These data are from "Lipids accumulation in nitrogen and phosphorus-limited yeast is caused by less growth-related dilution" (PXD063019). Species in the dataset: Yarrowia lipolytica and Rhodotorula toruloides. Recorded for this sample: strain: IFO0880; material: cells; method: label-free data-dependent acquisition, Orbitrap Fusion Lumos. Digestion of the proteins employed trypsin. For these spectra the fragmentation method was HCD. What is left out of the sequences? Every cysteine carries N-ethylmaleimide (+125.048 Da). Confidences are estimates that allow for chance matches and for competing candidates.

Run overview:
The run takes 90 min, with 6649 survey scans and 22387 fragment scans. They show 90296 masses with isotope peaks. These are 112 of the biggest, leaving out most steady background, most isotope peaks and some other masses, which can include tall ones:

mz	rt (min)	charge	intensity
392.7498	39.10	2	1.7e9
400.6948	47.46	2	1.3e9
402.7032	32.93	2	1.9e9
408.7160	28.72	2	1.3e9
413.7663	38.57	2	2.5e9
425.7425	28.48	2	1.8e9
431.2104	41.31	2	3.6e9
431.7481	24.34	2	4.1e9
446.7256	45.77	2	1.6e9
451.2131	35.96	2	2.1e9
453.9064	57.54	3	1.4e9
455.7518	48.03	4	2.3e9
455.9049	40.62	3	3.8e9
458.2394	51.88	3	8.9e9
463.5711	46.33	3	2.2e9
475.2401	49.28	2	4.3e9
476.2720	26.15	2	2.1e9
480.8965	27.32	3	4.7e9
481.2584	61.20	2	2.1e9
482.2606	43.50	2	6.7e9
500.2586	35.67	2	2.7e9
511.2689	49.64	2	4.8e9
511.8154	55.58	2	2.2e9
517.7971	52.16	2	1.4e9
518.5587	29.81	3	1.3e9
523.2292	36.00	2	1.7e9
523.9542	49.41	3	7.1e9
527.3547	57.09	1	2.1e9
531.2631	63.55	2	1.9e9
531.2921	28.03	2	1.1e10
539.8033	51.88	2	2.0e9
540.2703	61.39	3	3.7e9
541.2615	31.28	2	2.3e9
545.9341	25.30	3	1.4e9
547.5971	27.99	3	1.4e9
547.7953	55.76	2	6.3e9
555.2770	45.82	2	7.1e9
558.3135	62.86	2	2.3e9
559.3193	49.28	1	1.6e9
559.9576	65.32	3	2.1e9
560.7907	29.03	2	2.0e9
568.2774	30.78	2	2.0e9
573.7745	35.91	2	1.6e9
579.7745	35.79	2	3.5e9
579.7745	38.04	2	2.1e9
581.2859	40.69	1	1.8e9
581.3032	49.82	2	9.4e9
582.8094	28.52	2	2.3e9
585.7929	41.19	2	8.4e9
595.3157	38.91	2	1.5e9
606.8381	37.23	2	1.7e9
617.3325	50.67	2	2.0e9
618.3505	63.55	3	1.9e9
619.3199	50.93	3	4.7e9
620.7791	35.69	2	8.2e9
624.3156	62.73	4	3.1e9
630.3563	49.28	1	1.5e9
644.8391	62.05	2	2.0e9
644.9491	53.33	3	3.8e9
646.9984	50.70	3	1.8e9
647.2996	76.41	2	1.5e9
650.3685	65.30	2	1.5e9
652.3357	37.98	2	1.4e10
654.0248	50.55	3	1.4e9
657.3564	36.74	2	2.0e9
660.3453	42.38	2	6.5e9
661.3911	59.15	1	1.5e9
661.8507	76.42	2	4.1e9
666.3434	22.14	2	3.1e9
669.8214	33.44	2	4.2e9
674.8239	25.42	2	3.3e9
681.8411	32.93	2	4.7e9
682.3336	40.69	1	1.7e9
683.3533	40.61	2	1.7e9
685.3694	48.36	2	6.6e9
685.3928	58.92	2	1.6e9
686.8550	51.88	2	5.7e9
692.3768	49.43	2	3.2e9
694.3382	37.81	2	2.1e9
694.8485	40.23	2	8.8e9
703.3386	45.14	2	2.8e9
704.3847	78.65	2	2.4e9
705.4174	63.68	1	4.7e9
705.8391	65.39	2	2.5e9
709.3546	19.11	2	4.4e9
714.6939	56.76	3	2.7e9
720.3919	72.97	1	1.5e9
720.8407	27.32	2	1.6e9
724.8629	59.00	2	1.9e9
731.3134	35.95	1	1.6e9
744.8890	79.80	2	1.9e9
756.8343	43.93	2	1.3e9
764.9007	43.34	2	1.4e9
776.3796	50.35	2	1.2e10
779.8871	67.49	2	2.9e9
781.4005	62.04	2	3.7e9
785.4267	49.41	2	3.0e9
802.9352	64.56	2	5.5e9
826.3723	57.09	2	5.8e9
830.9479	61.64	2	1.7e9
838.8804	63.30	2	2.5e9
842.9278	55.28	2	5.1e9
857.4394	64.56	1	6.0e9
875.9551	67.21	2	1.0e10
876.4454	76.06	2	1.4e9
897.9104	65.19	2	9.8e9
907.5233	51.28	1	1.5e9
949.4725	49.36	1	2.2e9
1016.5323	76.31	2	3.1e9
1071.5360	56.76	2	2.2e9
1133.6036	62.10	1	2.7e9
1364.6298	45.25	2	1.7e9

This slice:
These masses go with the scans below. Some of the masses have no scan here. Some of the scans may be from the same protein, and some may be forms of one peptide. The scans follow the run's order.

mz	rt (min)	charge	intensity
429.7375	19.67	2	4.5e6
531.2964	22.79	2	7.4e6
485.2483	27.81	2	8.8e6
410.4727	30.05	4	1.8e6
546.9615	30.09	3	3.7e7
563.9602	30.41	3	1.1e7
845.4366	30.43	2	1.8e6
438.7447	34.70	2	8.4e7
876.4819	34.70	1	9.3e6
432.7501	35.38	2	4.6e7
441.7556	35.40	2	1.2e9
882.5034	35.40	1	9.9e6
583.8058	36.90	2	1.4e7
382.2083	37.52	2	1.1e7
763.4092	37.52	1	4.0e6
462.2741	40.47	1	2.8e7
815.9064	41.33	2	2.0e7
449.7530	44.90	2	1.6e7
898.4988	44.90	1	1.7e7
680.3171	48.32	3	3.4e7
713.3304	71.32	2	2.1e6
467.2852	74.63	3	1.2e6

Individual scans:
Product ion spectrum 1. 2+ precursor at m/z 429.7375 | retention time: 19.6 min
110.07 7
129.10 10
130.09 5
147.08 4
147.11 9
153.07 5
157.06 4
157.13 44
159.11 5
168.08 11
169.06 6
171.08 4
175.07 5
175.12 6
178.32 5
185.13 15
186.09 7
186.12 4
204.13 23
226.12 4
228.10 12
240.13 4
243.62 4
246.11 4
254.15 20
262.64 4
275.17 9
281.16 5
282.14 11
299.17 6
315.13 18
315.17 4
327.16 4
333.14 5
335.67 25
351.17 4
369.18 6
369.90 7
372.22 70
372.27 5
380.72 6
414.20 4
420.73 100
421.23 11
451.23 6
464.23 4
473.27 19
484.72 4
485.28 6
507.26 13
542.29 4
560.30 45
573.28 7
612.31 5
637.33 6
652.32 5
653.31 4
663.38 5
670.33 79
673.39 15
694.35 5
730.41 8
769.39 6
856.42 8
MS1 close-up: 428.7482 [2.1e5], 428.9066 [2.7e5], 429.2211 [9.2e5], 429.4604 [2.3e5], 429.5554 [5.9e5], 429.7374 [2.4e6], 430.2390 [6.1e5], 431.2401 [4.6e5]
Peptide: QGISTPAGK
Probability: 99%
From: BY PROTMAP: gi|342321232|gb|EGU13166.1| ADP/ATP carrier receptor [Rhodotorula glutinis ATCC 204091] (FGENESH: predicted gene_9.508, A0A0K3CQ54)
Peaks accounted for: 420.73: parent-H2O²⁺, 372.22: y4, 560.30: y6, 204.13: y2, 473.27: y5, 673.39: y7, 421.23: parent-NH3²⁺, 168.08: b2-H2O, 282.14: b3-NH3, 129.10: y1-H2O, 147.11: y1, 275.17: y3, 730.41: y8, 186.09: b2, 299.17: b3, 637.33: b7-H2O, 369.18: b4-NH3, 169.06: b2-NH3, 694.35: b8-H2O, 281.16: b3-H2O, 130.09: y1-NH3, 327.16: int. TPAG, 542.29: y6-H2O, 186.12: y2-H2O

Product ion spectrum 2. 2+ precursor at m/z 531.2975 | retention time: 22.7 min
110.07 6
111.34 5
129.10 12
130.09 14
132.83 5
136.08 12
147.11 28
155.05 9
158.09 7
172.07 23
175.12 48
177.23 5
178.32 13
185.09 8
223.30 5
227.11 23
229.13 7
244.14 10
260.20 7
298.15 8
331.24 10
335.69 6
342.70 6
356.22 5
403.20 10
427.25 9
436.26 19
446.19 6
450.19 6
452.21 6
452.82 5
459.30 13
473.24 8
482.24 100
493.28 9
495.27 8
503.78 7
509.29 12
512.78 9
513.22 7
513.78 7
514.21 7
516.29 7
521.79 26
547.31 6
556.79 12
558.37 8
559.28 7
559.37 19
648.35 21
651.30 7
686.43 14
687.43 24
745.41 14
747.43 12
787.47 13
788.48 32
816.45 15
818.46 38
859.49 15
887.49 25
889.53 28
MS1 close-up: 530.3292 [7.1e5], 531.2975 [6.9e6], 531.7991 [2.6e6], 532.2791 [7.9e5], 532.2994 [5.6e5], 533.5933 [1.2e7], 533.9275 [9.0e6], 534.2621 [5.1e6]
Peptide: SRAVTMVAAR
Probability: 98%
From: Chromatin remodelling complex Rsc7/Swp82 subunit-domain containing protein (AAT19DRAFT_9381, A0A2T0A217)
Peaks accounted for: 175.12: y1, 818.46: y8, 887.49: b9, 227.11: b2-NH3, 648.35: y6, 859.49: a9, 816.45: b8, 745.41: b7, 747.43: y7, 244.14: b2, 298.15: b3-NH3, 229.13: y2-NH3, 158.09: y1-NH3, 547.31: y5
Further peaks fit a co-eluting peptide: GNTTQVQAIK, 2+, precursor 530.29. Ions: 147.11: y1, 172.07: b2, 260.20: y2, 331.24: y3, 459.30: y4, 558.37: y5, 686.43: y6, 787.47: y7

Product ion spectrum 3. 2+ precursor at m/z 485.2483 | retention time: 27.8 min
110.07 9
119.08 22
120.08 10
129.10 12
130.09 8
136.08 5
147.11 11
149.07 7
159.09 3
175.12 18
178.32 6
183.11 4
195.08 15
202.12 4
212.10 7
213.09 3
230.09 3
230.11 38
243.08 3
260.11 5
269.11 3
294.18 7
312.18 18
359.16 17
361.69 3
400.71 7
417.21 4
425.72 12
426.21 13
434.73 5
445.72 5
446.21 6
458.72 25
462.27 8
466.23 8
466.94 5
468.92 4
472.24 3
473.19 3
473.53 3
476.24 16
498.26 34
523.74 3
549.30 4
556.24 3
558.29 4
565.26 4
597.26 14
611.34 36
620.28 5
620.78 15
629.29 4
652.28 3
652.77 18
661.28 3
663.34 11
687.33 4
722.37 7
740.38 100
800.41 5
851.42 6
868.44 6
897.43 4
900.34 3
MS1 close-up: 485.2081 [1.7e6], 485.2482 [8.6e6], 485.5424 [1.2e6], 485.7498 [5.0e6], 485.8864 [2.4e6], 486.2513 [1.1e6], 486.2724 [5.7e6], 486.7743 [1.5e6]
Peptide: TQELWHR
Probability: 99%
From: BY PROTMAP: gi|472582658|gb|EMS20336.1| 3-methyl-2-oxobutanoate hydroxymethyltransferase [Rhodosporidium toruloides NP11] gi|647399021|emb|CDR43385.1| RHTO0S08e01156g1_1 [Rhodosporidium toruloides] (FGENESH: predicted gene_5.303, A0A0K3CEB1)
Peaks accounted for: 740.38: y5, 230.11: b2, 611.34: y4, 498.26: y3, 175.12: y1, 312.18: y2, 359.16: b3, 476.24: parent-H2O²⁺, 426.21: y6-NH3²⁺, 425.72: y6-H2O²⁺, 110.07: imm H, 722.37: y5-H2O, 212.10: b2-H2O, 868.44: y6, 851.42: y6-NH3, 434.73: y6²⁺, 202.12: a2, 472.24: b4, 213.09: b2-NH3, 361.69: y5-H2O²⁺, 159.09: imm W
Further peaks fit a co-eluting peptide: MQM(+15.99)DMHNSPAFK, 3+, precursor 484.87. Ions: 147.11: y1, 260.11: b2, 294.18: y2, 462.27: y4, 549.30: y5, 663.34: y6, 800.41: y7

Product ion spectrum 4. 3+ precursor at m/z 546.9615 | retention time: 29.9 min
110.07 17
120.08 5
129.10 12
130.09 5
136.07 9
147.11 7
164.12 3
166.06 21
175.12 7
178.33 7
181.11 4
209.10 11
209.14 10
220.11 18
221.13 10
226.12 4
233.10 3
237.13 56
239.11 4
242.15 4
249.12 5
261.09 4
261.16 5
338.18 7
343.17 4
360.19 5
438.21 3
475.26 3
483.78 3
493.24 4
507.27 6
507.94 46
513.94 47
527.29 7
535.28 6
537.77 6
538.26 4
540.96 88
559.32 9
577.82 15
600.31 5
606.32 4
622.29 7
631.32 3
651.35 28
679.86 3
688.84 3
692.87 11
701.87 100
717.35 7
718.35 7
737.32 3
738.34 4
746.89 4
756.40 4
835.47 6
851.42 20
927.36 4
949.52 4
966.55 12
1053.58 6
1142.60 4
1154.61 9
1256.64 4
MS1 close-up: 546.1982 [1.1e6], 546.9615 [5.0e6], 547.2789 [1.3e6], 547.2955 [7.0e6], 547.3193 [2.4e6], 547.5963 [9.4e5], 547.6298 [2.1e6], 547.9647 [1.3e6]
Peptide: VHTFTSPLRPNQNK
Probability: 99%
From: Chromatin remodelling complex Rsc7/Swp82 subunit-domain containing protein (AAT19DRAFT_9381, A0A2T0A217)
Peaks accounted for: 701.87: y12²⁺, 540.96: parent-H2O³⁺, 237.13: b2, 513.94: y13³⁺, 651.35: y11²⁺, 110.07: imm H, 577.82: y10²⁺, 129.10: y1-H2O, 966.55: y8, 692.87: y12-H2O²⁺, 209.14: a2, 221.13: int. TF-CO, 1154.61: y10, 147.11: y1, 527.29: y9²⁺, 338.18: b3, 1053.58: y9, 261.16: y2, 249.12: int. TF, 600.31: y5, 130.09: y1-NH3, 120.08: imm F, 756.40: y6, 746.89: b13²⁺, 239.11: int. HT, 949.52: y8-NH3, 475.26: y8-NH3²⁺, 483.78: y8²⁺

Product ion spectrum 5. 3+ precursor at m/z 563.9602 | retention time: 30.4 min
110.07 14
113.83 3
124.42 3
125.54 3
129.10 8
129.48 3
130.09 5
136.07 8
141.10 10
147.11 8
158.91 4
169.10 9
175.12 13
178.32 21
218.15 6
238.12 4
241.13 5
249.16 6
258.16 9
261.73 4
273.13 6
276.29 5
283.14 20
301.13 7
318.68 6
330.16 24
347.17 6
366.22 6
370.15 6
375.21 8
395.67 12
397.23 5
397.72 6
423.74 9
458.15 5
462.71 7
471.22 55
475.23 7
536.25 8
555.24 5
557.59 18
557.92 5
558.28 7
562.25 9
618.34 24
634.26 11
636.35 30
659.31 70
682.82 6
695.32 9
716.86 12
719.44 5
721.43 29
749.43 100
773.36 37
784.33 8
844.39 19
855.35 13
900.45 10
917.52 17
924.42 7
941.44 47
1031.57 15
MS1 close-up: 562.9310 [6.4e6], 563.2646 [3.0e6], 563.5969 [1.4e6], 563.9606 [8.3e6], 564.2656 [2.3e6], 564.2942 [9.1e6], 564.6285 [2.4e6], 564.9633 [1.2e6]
Peptide: TRPPPSLPANPSQGDR
Probability: 99%
From: BY PROTMAP: gi|342321232|gb|EGU13166.1| ADP/ATP carrier receptor [Rhodotorula glutinis ATCC 204091] (FGENESH: predicted gene_9.508, A0A0K3CQ54)
Peaks accounted for: 749.43: b7, 659.31: y6, 471.22: y9²⁺, 941.44: y9, 773.36: y7, 636.35: b6, 721.43: a7, 618.34: b6-H2O, 330.16: y6²⁺, 283.14: int. PAN, 844.39: y8, 917.52: b9, 1031.57: b10, 175.12: y1, 716.86: y14²⁺, 141.10: int. PA-CO, 423.74: b8²⁺, 258.16: b2, 169.10: int. PA, 562.25: y5, 375.21: b7²⁺, 558.28: parent-NH3³⁺, 475.23: y4, 924.42: y9-NH3, 462.71: y9-NH3²⁺, 347.17: y3, 366.22: b7-H2O²⁺, 318.68: b6²⁺, 241.13: b2-NH3, 238.12: y4²⁺

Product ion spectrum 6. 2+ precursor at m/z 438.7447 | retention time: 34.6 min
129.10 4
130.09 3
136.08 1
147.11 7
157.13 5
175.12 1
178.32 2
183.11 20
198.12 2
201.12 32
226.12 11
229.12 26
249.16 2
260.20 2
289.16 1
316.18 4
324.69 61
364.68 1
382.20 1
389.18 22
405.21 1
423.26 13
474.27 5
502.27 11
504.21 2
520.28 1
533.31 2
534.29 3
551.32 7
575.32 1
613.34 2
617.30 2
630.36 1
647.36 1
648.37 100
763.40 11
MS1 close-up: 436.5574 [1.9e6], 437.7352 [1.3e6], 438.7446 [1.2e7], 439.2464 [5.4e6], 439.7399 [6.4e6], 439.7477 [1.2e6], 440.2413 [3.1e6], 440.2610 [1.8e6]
Peptide: LDPQYIK
Probability: 99%
From: BY PROTMAP: gi|342321232|gb|EGU13166.1| ADP/ATP carrier receptor [Rhodotorula glutinis ATCC 204091] (FGENESH: predicted gene_9.508, A0A0K3CQ54)
Peaks accounted for: 648.37: y5, 324.69: y5²⁺, 201.12: a2, 229.12: b2, 389.18: int. PQY, 423.26: y3, 226.12: int. PQ, 763.40: y6, 502.27: int. PQYI, 551.32: y4, 147.11: y1, 316.18: y5-NH3²⁺, 129.10: y1-H2O, 130.09: y1-NH3, 534.29: y4-NH3, 260.20: y2, 504.21: int. DPQY, 533.31: y4-H2O, 617.30: b5, 198.12: int. PQ-CO, 382.20: y6²⁺, 136.08: imm Y, 405.21: int. QYI

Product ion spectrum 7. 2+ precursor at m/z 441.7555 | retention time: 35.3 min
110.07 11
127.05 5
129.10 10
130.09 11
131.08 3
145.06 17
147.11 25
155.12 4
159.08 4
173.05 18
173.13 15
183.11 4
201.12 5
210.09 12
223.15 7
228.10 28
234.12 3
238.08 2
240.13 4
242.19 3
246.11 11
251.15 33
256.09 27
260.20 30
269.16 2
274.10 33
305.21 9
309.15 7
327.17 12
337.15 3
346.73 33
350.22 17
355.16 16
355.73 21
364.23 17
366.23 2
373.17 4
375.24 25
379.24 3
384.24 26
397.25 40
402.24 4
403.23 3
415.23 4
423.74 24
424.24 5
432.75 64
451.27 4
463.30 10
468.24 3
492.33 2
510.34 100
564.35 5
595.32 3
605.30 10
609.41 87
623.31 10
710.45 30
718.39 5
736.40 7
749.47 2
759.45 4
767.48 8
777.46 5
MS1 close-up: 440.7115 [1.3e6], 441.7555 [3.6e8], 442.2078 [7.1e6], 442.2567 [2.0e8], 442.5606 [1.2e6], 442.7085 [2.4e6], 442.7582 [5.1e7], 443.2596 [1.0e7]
Peptide: DGTVLHLK
Probability: 99%
From: RHTO0S12e04016g1_1 (FGENESH: predicted gene_14.100, A0A061BAK4)
Peaks accounted for: 510.34: y4, 609.41: y5, 432.75: parent-H2O²⁺, 397.25: y3, 346.73: y6-H2O²⁺, 274.10: b3, 251.15: int. LH, 710.45: y6, 260.20: y2, 256.09: b3-H2O, 384.24: y7²⁺, 375.24: y7-H2O²⁺, 147.11: y1, 355.73: y6²⁺, 173.05: b2, 364.23: int. LHL, 350.22: int. VLH, 145.06: a2, 355.16: b4-H2O, 173.13: int. TV-CO, 246.11: a3, 130.09: y1-NH3, 110.07: imm H, 129.10: y1-H2O, 605.30: b6-H2O, 463.30: int. VLHL, 623.31: b6, 305.21: y5²⁺, 767.48: y7, 223.15: int. LH-CO, 736.40: b7, 718.39: b7-H2O, 201.12: int. TV, 451.27: int. TVLH, 373.17: b4, 159.08: int. GT, 183.11: int. TV-H2O, 242.19: y2-H2O, 595.32: a6, 468.24: b5-H2O, 379.24: y3-H2O, 131.08: int. GT-CO, 492.33: y4-H2O, 749.47: y7-H2O

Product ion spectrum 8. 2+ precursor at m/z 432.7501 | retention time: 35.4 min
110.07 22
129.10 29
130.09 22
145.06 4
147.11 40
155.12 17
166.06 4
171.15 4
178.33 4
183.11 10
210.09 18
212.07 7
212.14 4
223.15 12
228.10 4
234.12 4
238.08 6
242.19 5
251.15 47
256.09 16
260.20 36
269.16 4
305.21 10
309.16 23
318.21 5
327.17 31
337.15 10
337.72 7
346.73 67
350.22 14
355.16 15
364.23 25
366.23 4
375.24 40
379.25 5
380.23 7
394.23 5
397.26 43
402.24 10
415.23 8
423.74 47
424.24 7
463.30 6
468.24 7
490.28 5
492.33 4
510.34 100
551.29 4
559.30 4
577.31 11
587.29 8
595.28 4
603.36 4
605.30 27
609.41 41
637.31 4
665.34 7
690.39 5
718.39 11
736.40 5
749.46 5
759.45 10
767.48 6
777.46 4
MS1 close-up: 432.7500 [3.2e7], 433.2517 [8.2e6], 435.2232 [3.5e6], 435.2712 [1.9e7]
Against scan 7, this peptide measures about 18.01 Da lighter. Shared peaks include scan 7's y1, y2, y3, y4, y5 and y5²⁺. Shifted by that mass, divided by the ion's charge: scan 7's b3 to 256.09, b4 to 355.16, b6 to 605.30, b7 to 718.39, y6²⁺ to 346.73.
Peptide: DGT(-18.01)VLHLK
Probability: 85%
From: RHTO0S12e04016g1_1 (FGENESH: predicted gene_14.100, A0A061BAK4)
Peaks accounted for: 510.34: y4, 346.73: y6²⁺, 251.15: int. LH, 423.74: parent-H2O²⁺, 397.26: y3, 609.41: y5, 147.11: y1, 375.24: y7²⁺, 260.20: y2, 327.17: a4, 129.10: y1-H2O, 605.30: b6, 364.23: int. LHL, 110.07: imm H, 130.09: y1-NH3, 155.12: int. T(-18.01)V-CO, 256.09: b3, 355.16: b4, 350.22: int. VLH, 223.15: int. LH-CO, 577.31: a6, 718.39: b7, 337.15: b4-H2O, 183.11: int. T(-18.01)V, 305.21: y5²⁺, 587.29: b6-H2O, 424.24: parent-NH3²⁺, 468.24: b5, 337.72: y6-H2O²⁺, 380.23: y3-NH3, 238.08: b3-H2O, 463.30: int. VLHL, 242.19: y2-H2O, 379.25: y3-H2O, 749.46: y7, 690.39: a7, 492.33: y4-H2O, 228.10: a3, 366.23: y7-H2O²⁺, 145.06: a2

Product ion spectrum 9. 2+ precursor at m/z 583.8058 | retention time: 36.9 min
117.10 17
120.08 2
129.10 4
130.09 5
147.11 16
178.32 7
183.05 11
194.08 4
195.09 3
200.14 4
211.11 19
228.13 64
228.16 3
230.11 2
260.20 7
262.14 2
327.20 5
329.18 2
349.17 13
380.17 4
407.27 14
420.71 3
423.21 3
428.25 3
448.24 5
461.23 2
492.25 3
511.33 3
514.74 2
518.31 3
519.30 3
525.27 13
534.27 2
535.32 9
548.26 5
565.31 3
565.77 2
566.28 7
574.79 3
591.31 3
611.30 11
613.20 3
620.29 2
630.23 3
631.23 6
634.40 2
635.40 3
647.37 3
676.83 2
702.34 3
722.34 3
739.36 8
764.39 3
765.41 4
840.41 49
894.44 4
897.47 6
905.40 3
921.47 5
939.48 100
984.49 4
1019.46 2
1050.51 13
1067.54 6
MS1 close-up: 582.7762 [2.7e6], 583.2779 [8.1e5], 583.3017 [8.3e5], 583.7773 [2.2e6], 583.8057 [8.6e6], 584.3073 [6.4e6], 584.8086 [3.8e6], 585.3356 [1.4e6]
Peptide: VQVTQYVSDK
Probability: 99%
From: tRNA (guanine-N(7)-)-methyltransferase (FGENESH: predicted gene_13.225, A0A0K3CLJ5)
Peaks accounted for: 939.48: y8, 228.13: b2, 840.41: y7, 211.11: b2-NH3, 147.11: y1, 525.27: y9-H2O²⁺, 349.17: y3, 1050.51: y9-NH3, 611.30: y5, 739.36: y6, 1067.54: y9, 327.20: b3, 921.47: y8-H2O, 448.24: y4, 130.09: y1-NH3, 200.14: a2, 129.10: y1-H2O, 420.71: y7²⁺, 492.25: int. VTQY, 428.25: b4, 702.34: b6-NH3, 722.34: y6-NH3, 262.14: y2, 534.27: y9²⁺, 329.18: int. QVT, 230.11: int. TQ, 461.23: y8-H2O²⁺

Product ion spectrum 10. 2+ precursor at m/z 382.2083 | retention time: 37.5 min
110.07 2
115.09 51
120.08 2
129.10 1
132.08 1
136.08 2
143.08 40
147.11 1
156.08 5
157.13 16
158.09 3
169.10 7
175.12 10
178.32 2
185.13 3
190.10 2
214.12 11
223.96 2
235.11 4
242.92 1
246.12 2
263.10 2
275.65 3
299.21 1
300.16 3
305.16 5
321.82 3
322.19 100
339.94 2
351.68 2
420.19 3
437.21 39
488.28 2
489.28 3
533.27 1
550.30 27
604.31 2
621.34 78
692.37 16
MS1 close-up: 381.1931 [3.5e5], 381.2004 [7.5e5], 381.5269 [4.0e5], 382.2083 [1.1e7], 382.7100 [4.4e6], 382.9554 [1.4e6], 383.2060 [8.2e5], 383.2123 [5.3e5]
Peptide: AAAIDFR
Probability: 99%
From: BY PROTMAP: gi|472582658|gb|EMS20336.1| 3-methyl-2-oxobutanoate hydroxymethyltransferase [Rhodosporidium toruloides NP11] gi|647399021|emb|CDR43385.1| RHTO0S08e01156g1_1 [Rhodosporidium toruloides] (FGENESH: predicted gene_5.303, A0A0K3CEB1)
Peaks accounted for: 322.19: y2, 621.34: y5, 115.09: a2, 143.08: b2, 437.21: y3, 550.30: y4, 692.37: y6, 157.13: int. AI-CO, 214.12: b3, 175.12: y1, 305.16: y2-NH3, 235.11: int. DF-CO, 185.13: int. AI, 300.16: int. AID, 420.19: y3-NH3, 158.09: y1-NH3, 275.65: y4²⁺, 120.08: imm F, 604.31: y5-NH3, 263.10: int. DF, 533.27: y4-NH3

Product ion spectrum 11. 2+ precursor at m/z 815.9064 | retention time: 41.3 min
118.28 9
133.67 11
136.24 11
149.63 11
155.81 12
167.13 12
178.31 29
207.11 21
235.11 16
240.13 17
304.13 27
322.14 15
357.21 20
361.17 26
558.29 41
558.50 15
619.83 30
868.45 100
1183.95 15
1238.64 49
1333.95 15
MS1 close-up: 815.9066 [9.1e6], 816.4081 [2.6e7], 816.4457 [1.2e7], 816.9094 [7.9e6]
Peptide: no confident match

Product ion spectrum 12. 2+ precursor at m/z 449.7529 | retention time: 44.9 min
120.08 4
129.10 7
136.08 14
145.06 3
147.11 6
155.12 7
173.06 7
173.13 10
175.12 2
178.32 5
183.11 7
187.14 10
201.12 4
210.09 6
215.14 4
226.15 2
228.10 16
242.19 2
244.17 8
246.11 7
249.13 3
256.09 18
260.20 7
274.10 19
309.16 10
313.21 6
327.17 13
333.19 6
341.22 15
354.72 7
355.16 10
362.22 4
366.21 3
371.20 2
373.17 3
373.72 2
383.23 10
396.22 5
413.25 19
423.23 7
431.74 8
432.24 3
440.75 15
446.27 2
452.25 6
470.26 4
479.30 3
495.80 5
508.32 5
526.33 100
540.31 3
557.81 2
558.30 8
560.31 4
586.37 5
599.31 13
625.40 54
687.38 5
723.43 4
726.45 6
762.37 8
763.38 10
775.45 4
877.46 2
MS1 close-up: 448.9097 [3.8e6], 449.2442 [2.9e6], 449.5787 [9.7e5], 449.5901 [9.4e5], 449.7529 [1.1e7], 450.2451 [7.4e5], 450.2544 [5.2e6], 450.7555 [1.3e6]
Compared with scan 7, the neutral mass is about 15.99 Da heavier. The peaks in common include that scan's b2, b3, b4, y1 and y2. Moved by the same mass, divided by the ion's charge: that scan's y3 to 413.25, y4 to 526.33, y5 to 625.40, y5²⁺ to 313.21, y6 to 726.45.
Peptide: DGTVLH(+15.99)LK
Probability: 90%
From: RHTO0S12e04016g1_1 (FGENESH: predicted gene_14.100, A0A061BAK4)
Peaks accounted for: 526.33: y4, 625.40: y5, 274.10: b3, 413.25: y3, 256.09: b3-H2O, 440.75: parent-H2O²⁺, 383.23: y7-H2O²⁺, 173.13: int. TV-CO, 355.16: b4-H2O, 246.11: a3, 173.06: b2, 183.11: int. TV-H2O, 260.20: y2, 354.72: y6-H2O²⁺, 129.10: y1-H2O, 147.11: y1, 726.45: y6, 313.21: y5²⁺, 396.22: y3-NH3, 508.32: y4-H2O, 201.12: int. TV, 145.06: a2, 373.17: b4, 366.21: int. VLH(+15.99), 479.30: int. VLH(+15.99)L, 242.19: y2-H2O

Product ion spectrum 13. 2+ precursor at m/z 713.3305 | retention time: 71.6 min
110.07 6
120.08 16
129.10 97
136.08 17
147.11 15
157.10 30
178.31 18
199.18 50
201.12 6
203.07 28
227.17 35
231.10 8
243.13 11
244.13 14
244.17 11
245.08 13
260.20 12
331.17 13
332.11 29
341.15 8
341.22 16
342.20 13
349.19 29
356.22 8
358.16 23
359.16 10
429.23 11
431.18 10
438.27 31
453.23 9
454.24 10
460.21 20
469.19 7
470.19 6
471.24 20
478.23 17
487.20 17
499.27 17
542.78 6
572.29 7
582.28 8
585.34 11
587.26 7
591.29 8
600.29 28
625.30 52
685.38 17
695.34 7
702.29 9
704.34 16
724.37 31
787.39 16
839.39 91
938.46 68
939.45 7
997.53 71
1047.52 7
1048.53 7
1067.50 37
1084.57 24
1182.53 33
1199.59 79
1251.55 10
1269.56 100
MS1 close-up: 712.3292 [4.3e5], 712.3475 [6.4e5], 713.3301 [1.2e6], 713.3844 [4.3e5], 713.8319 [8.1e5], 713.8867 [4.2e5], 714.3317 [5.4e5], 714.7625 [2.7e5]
Peptide: GVSDEVDVFEW(+15.99)K
Probability: 90%
From: RHTO0S12e04016g1_1 (FGENESH: predicted gene_14.100, A0A061BAK4)
Peaks accounted for: 1269.56: y10, 129.10: a2, 839.39: y6, 938.46: y7, 625.30: y4, 1067.50: y8, 1182.53: y9, 724.37: y5, 157.10: b2, 332.11: int. SDE, 349.19: y2, 203.07: int. SD, 460.21: y3-H2O, 478.23: y3, 120.08: imm F, 147.11: y1, 244.13: b3, 331.17: y2-H2O, 245.08: int. DE, 1251.55: y10-H2O, 359.16: b4, 431.18: int. VSDE, 702.29: b7, 341.15: b4-H2O, 587.26: b6, 470.19: b5-H2O

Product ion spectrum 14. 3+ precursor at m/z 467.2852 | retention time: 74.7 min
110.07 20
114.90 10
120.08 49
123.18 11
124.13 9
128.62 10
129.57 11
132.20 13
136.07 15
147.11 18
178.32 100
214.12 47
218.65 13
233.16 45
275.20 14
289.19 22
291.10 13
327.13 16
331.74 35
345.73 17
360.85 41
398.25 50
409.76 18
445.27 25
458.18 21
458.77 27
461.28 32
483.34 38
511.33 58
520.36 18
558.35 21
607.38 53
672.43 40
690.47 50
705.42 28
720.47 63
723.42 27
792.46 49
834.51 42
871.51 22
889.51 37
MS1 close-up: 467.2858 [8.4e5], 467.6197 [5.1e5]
Peptide: RLQLPSFLQAVK
Probability: 99%
From: BY PROTMAP: gi|472582658|gb|EMS20336.1| 3-methyl-2-oxobutanoate hydroxymethyltransferase [Rhodosporidium toruloides NP11] gi|647399021|emb|CDR43385.1| RHTO0S08e01156g1_1 [Rhodosporidium toruloides] (FGENESH: predicted gene_5.303, A0A0K3CEB1)
Peaks accounted for: 511.33: b4, 398.25: b3, 792.46: y7, 120.08: imm F, 483.34: a4, 889.51: y8, 461.28: parent-H2O³⁺, 705.42: y6, 445.27: y8²⁺, 871.51: y8-H2O, 558.35: y5, 147.11: y1

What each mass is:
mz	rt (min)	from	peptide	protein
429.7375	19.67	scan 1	QGISTPAGK	BY PROTMAP: gi|342321232|gb|EGU13166.1| ADP/ATP carrier receptor [Rhodotorula glutinis ATCC 204091] (A0A0K3CQ54)
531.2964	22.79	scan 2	SRAVTMVAAR	Chromatin remodelling complex Rsc7/Swp82 subunit-domain containing protein (A0A2T0A217)
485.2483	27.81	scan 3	TQELWHR	BY PROTMAP: gi|472582658|gb|EMS20336.1| 3-methyl-2-oxobutanoate hydroxymethyltransferase [Rhodosporidium toruloides NP11] gi|647399021|emb|CDR43385.1| RHTO0S08e01156g1_1 [Rhodosporidium toruloides] (A0A0K3CEB1)
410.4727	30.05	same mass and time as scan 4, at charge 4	VHTFTSPLRPNQNK	Chromatin remodelling complex Rsc7/Swp82 subunit-domain containing protein (A0A2T0A217)
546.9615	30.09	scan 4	VHTFTSPLRPNQNK	Chromatin remodelling complex Rsc7/Swp82 subunit-domain containing protein (A0A2T0A217)
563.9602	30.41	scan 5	TRPPPSLPANPSQGDR	BY PROTMAP: gi|342321232|gb|EGU13166.1| ADP/ATP carrier receptor [Rhodotorula glutinis ATCC 204091] (A0A0K3CQ54)
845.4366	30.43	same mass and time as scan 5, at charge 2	TRPPPSLPANPSQGDR	BY PROTMAP: gi|342321232|gb|EGU13166.1| ADP/ATP carrier receptor [Rhodotorula glutinis ATCC 204091] (A0A0K3CQ54)
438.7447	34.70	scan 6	LDPQYIK	BY PROTMAP: gi|342321232|gb|EGU13166.1| ADP/ATP carrier receptor [Rhodotorula glutinis ATCC 204091] (A0A0K3CQ54)
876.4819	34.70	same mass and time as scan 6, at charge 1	LDPQYIK	BY PROTMAP: gi|342321232|gb|EGU13166.1| ADP/ATP carrier receptor [Rhodotorula glutinis ATCC 204091] (A0A0K3CQ54)
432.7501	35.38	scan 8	DGT(-18.01)VLHLK	RHTO0S12e04016g1_1 (A0A061BAK4)
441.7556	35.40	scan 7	DGTVLHLK	RHTO0S12e04016g1_1 (A0A061BAK4)
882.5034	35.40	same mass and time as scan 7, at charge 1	DGTVLHLK	RHTO0S12e04016g1_1 (A0A061BAK4)
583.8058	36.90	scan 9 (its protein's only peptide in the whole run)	VQVTQYVSDK	tRNA (guanine-N(7)-)-methyltransferase (A0A0K3CLJ5) (rests on one peptide)
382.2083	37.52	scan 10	AAAIDFR	BY PROTMAP: gi|472582658|gb|EMS20336.1| 3-methyl-2-oxobutanoate hydroxymethyltransferase [Rhodosporidium toruloides NP11] gi|647399021|emb|CDR43385.1| RHTO0S08e01156g1_1 [Rhodosporidium toruloides] (A0A0K3CEB1)
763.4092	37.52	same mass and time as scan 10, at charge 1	AAAIDFR	BY PROTMAP: gi|472582658|gb|EMS20336.1| 3-methyl-2-oxobutanoate hydroxymethyltransferase [Rhodosporidium toruloides NP11] gi|647399021|emb|CDR43385.1| RHTO0S08e01156g1_1 [Rhodosporidium toruloides] (A0A0K3CEB1)
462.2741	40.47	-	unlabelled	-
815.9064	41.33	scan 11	unlabelled	-
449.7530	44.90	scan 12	DGTVLH(+15.99)LK	RHTO0S12e04016g1_1 (A0A061BAK4)
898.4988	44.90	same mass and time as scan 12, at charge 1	DGTVLH(+15.99)LK	RHTO0S12e04016g1_1 (A0A061BAK4)
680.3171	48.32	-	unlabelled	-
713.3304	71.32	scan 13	GVSDEVDVFEW(+15.99)K	RHTO0S12e04016g1_1 (A0A061BAK4)
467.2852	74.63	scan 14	RLQLPSFLQAVK	BY PROTMAP: gi|472582658|gb|EMS20336.1| 3-methyl-2-oxobutanoate hydroxymethyltransferase [Rhodosporidium toruloides NP11] gi|647399021|emb|CDR43385.1| RHTO0S08e01156g1_1 [Rhodosporidium toruloides] (A0A0K3CEB1)

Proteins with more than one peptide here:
- Scans 1, 5 and 6: 3 peptides of BY PROTMAP: gi|342321232|gb|EGU13166.1| ADP/ATP carrier receptor [Rhodotorula glutinis ATCC 204091] (FGENESH: predicted gene_9.508, A0A0K3CQ54). These scans cover residues 179-185, 266-281 and 308-316 of its 837 residues.
- Scans 2 and 4: 2 peptides of Chromatin remodelling complex Rsc7/Swp82 subunit-domain containing protein (AAT19DRAFT_9381, A0A2T0A217). These scans cover residues 101-114 and 166-175 of its 553 residues.
- Scans 3, 10 and 14: 3 peptides of BY PROTMAP: gi|472582658|gb|EMS20336.1| 3-methyl-2-oxobutanoate hydroxymethyltransferase [Rhodosporidium toruloides NP11] gi|647399021|emb|CDR43385.1| RHTO0S08e01156g1_1 [Rhodosporidium toruloides] (FGENESH: predicted gene_5.303, A0A0K3CEB1). These scans cover residues 92-98, 407-418 and 599-605 of its 688 residues.
- Scans 7, 8, 12 and 13: 2 peptides of RHTO0S12e04016g1_1 (FGENESH: predicted gene_14.100, A0A061BAK4). These scans cover residues 48-59 and 62-69 of its 151 residues.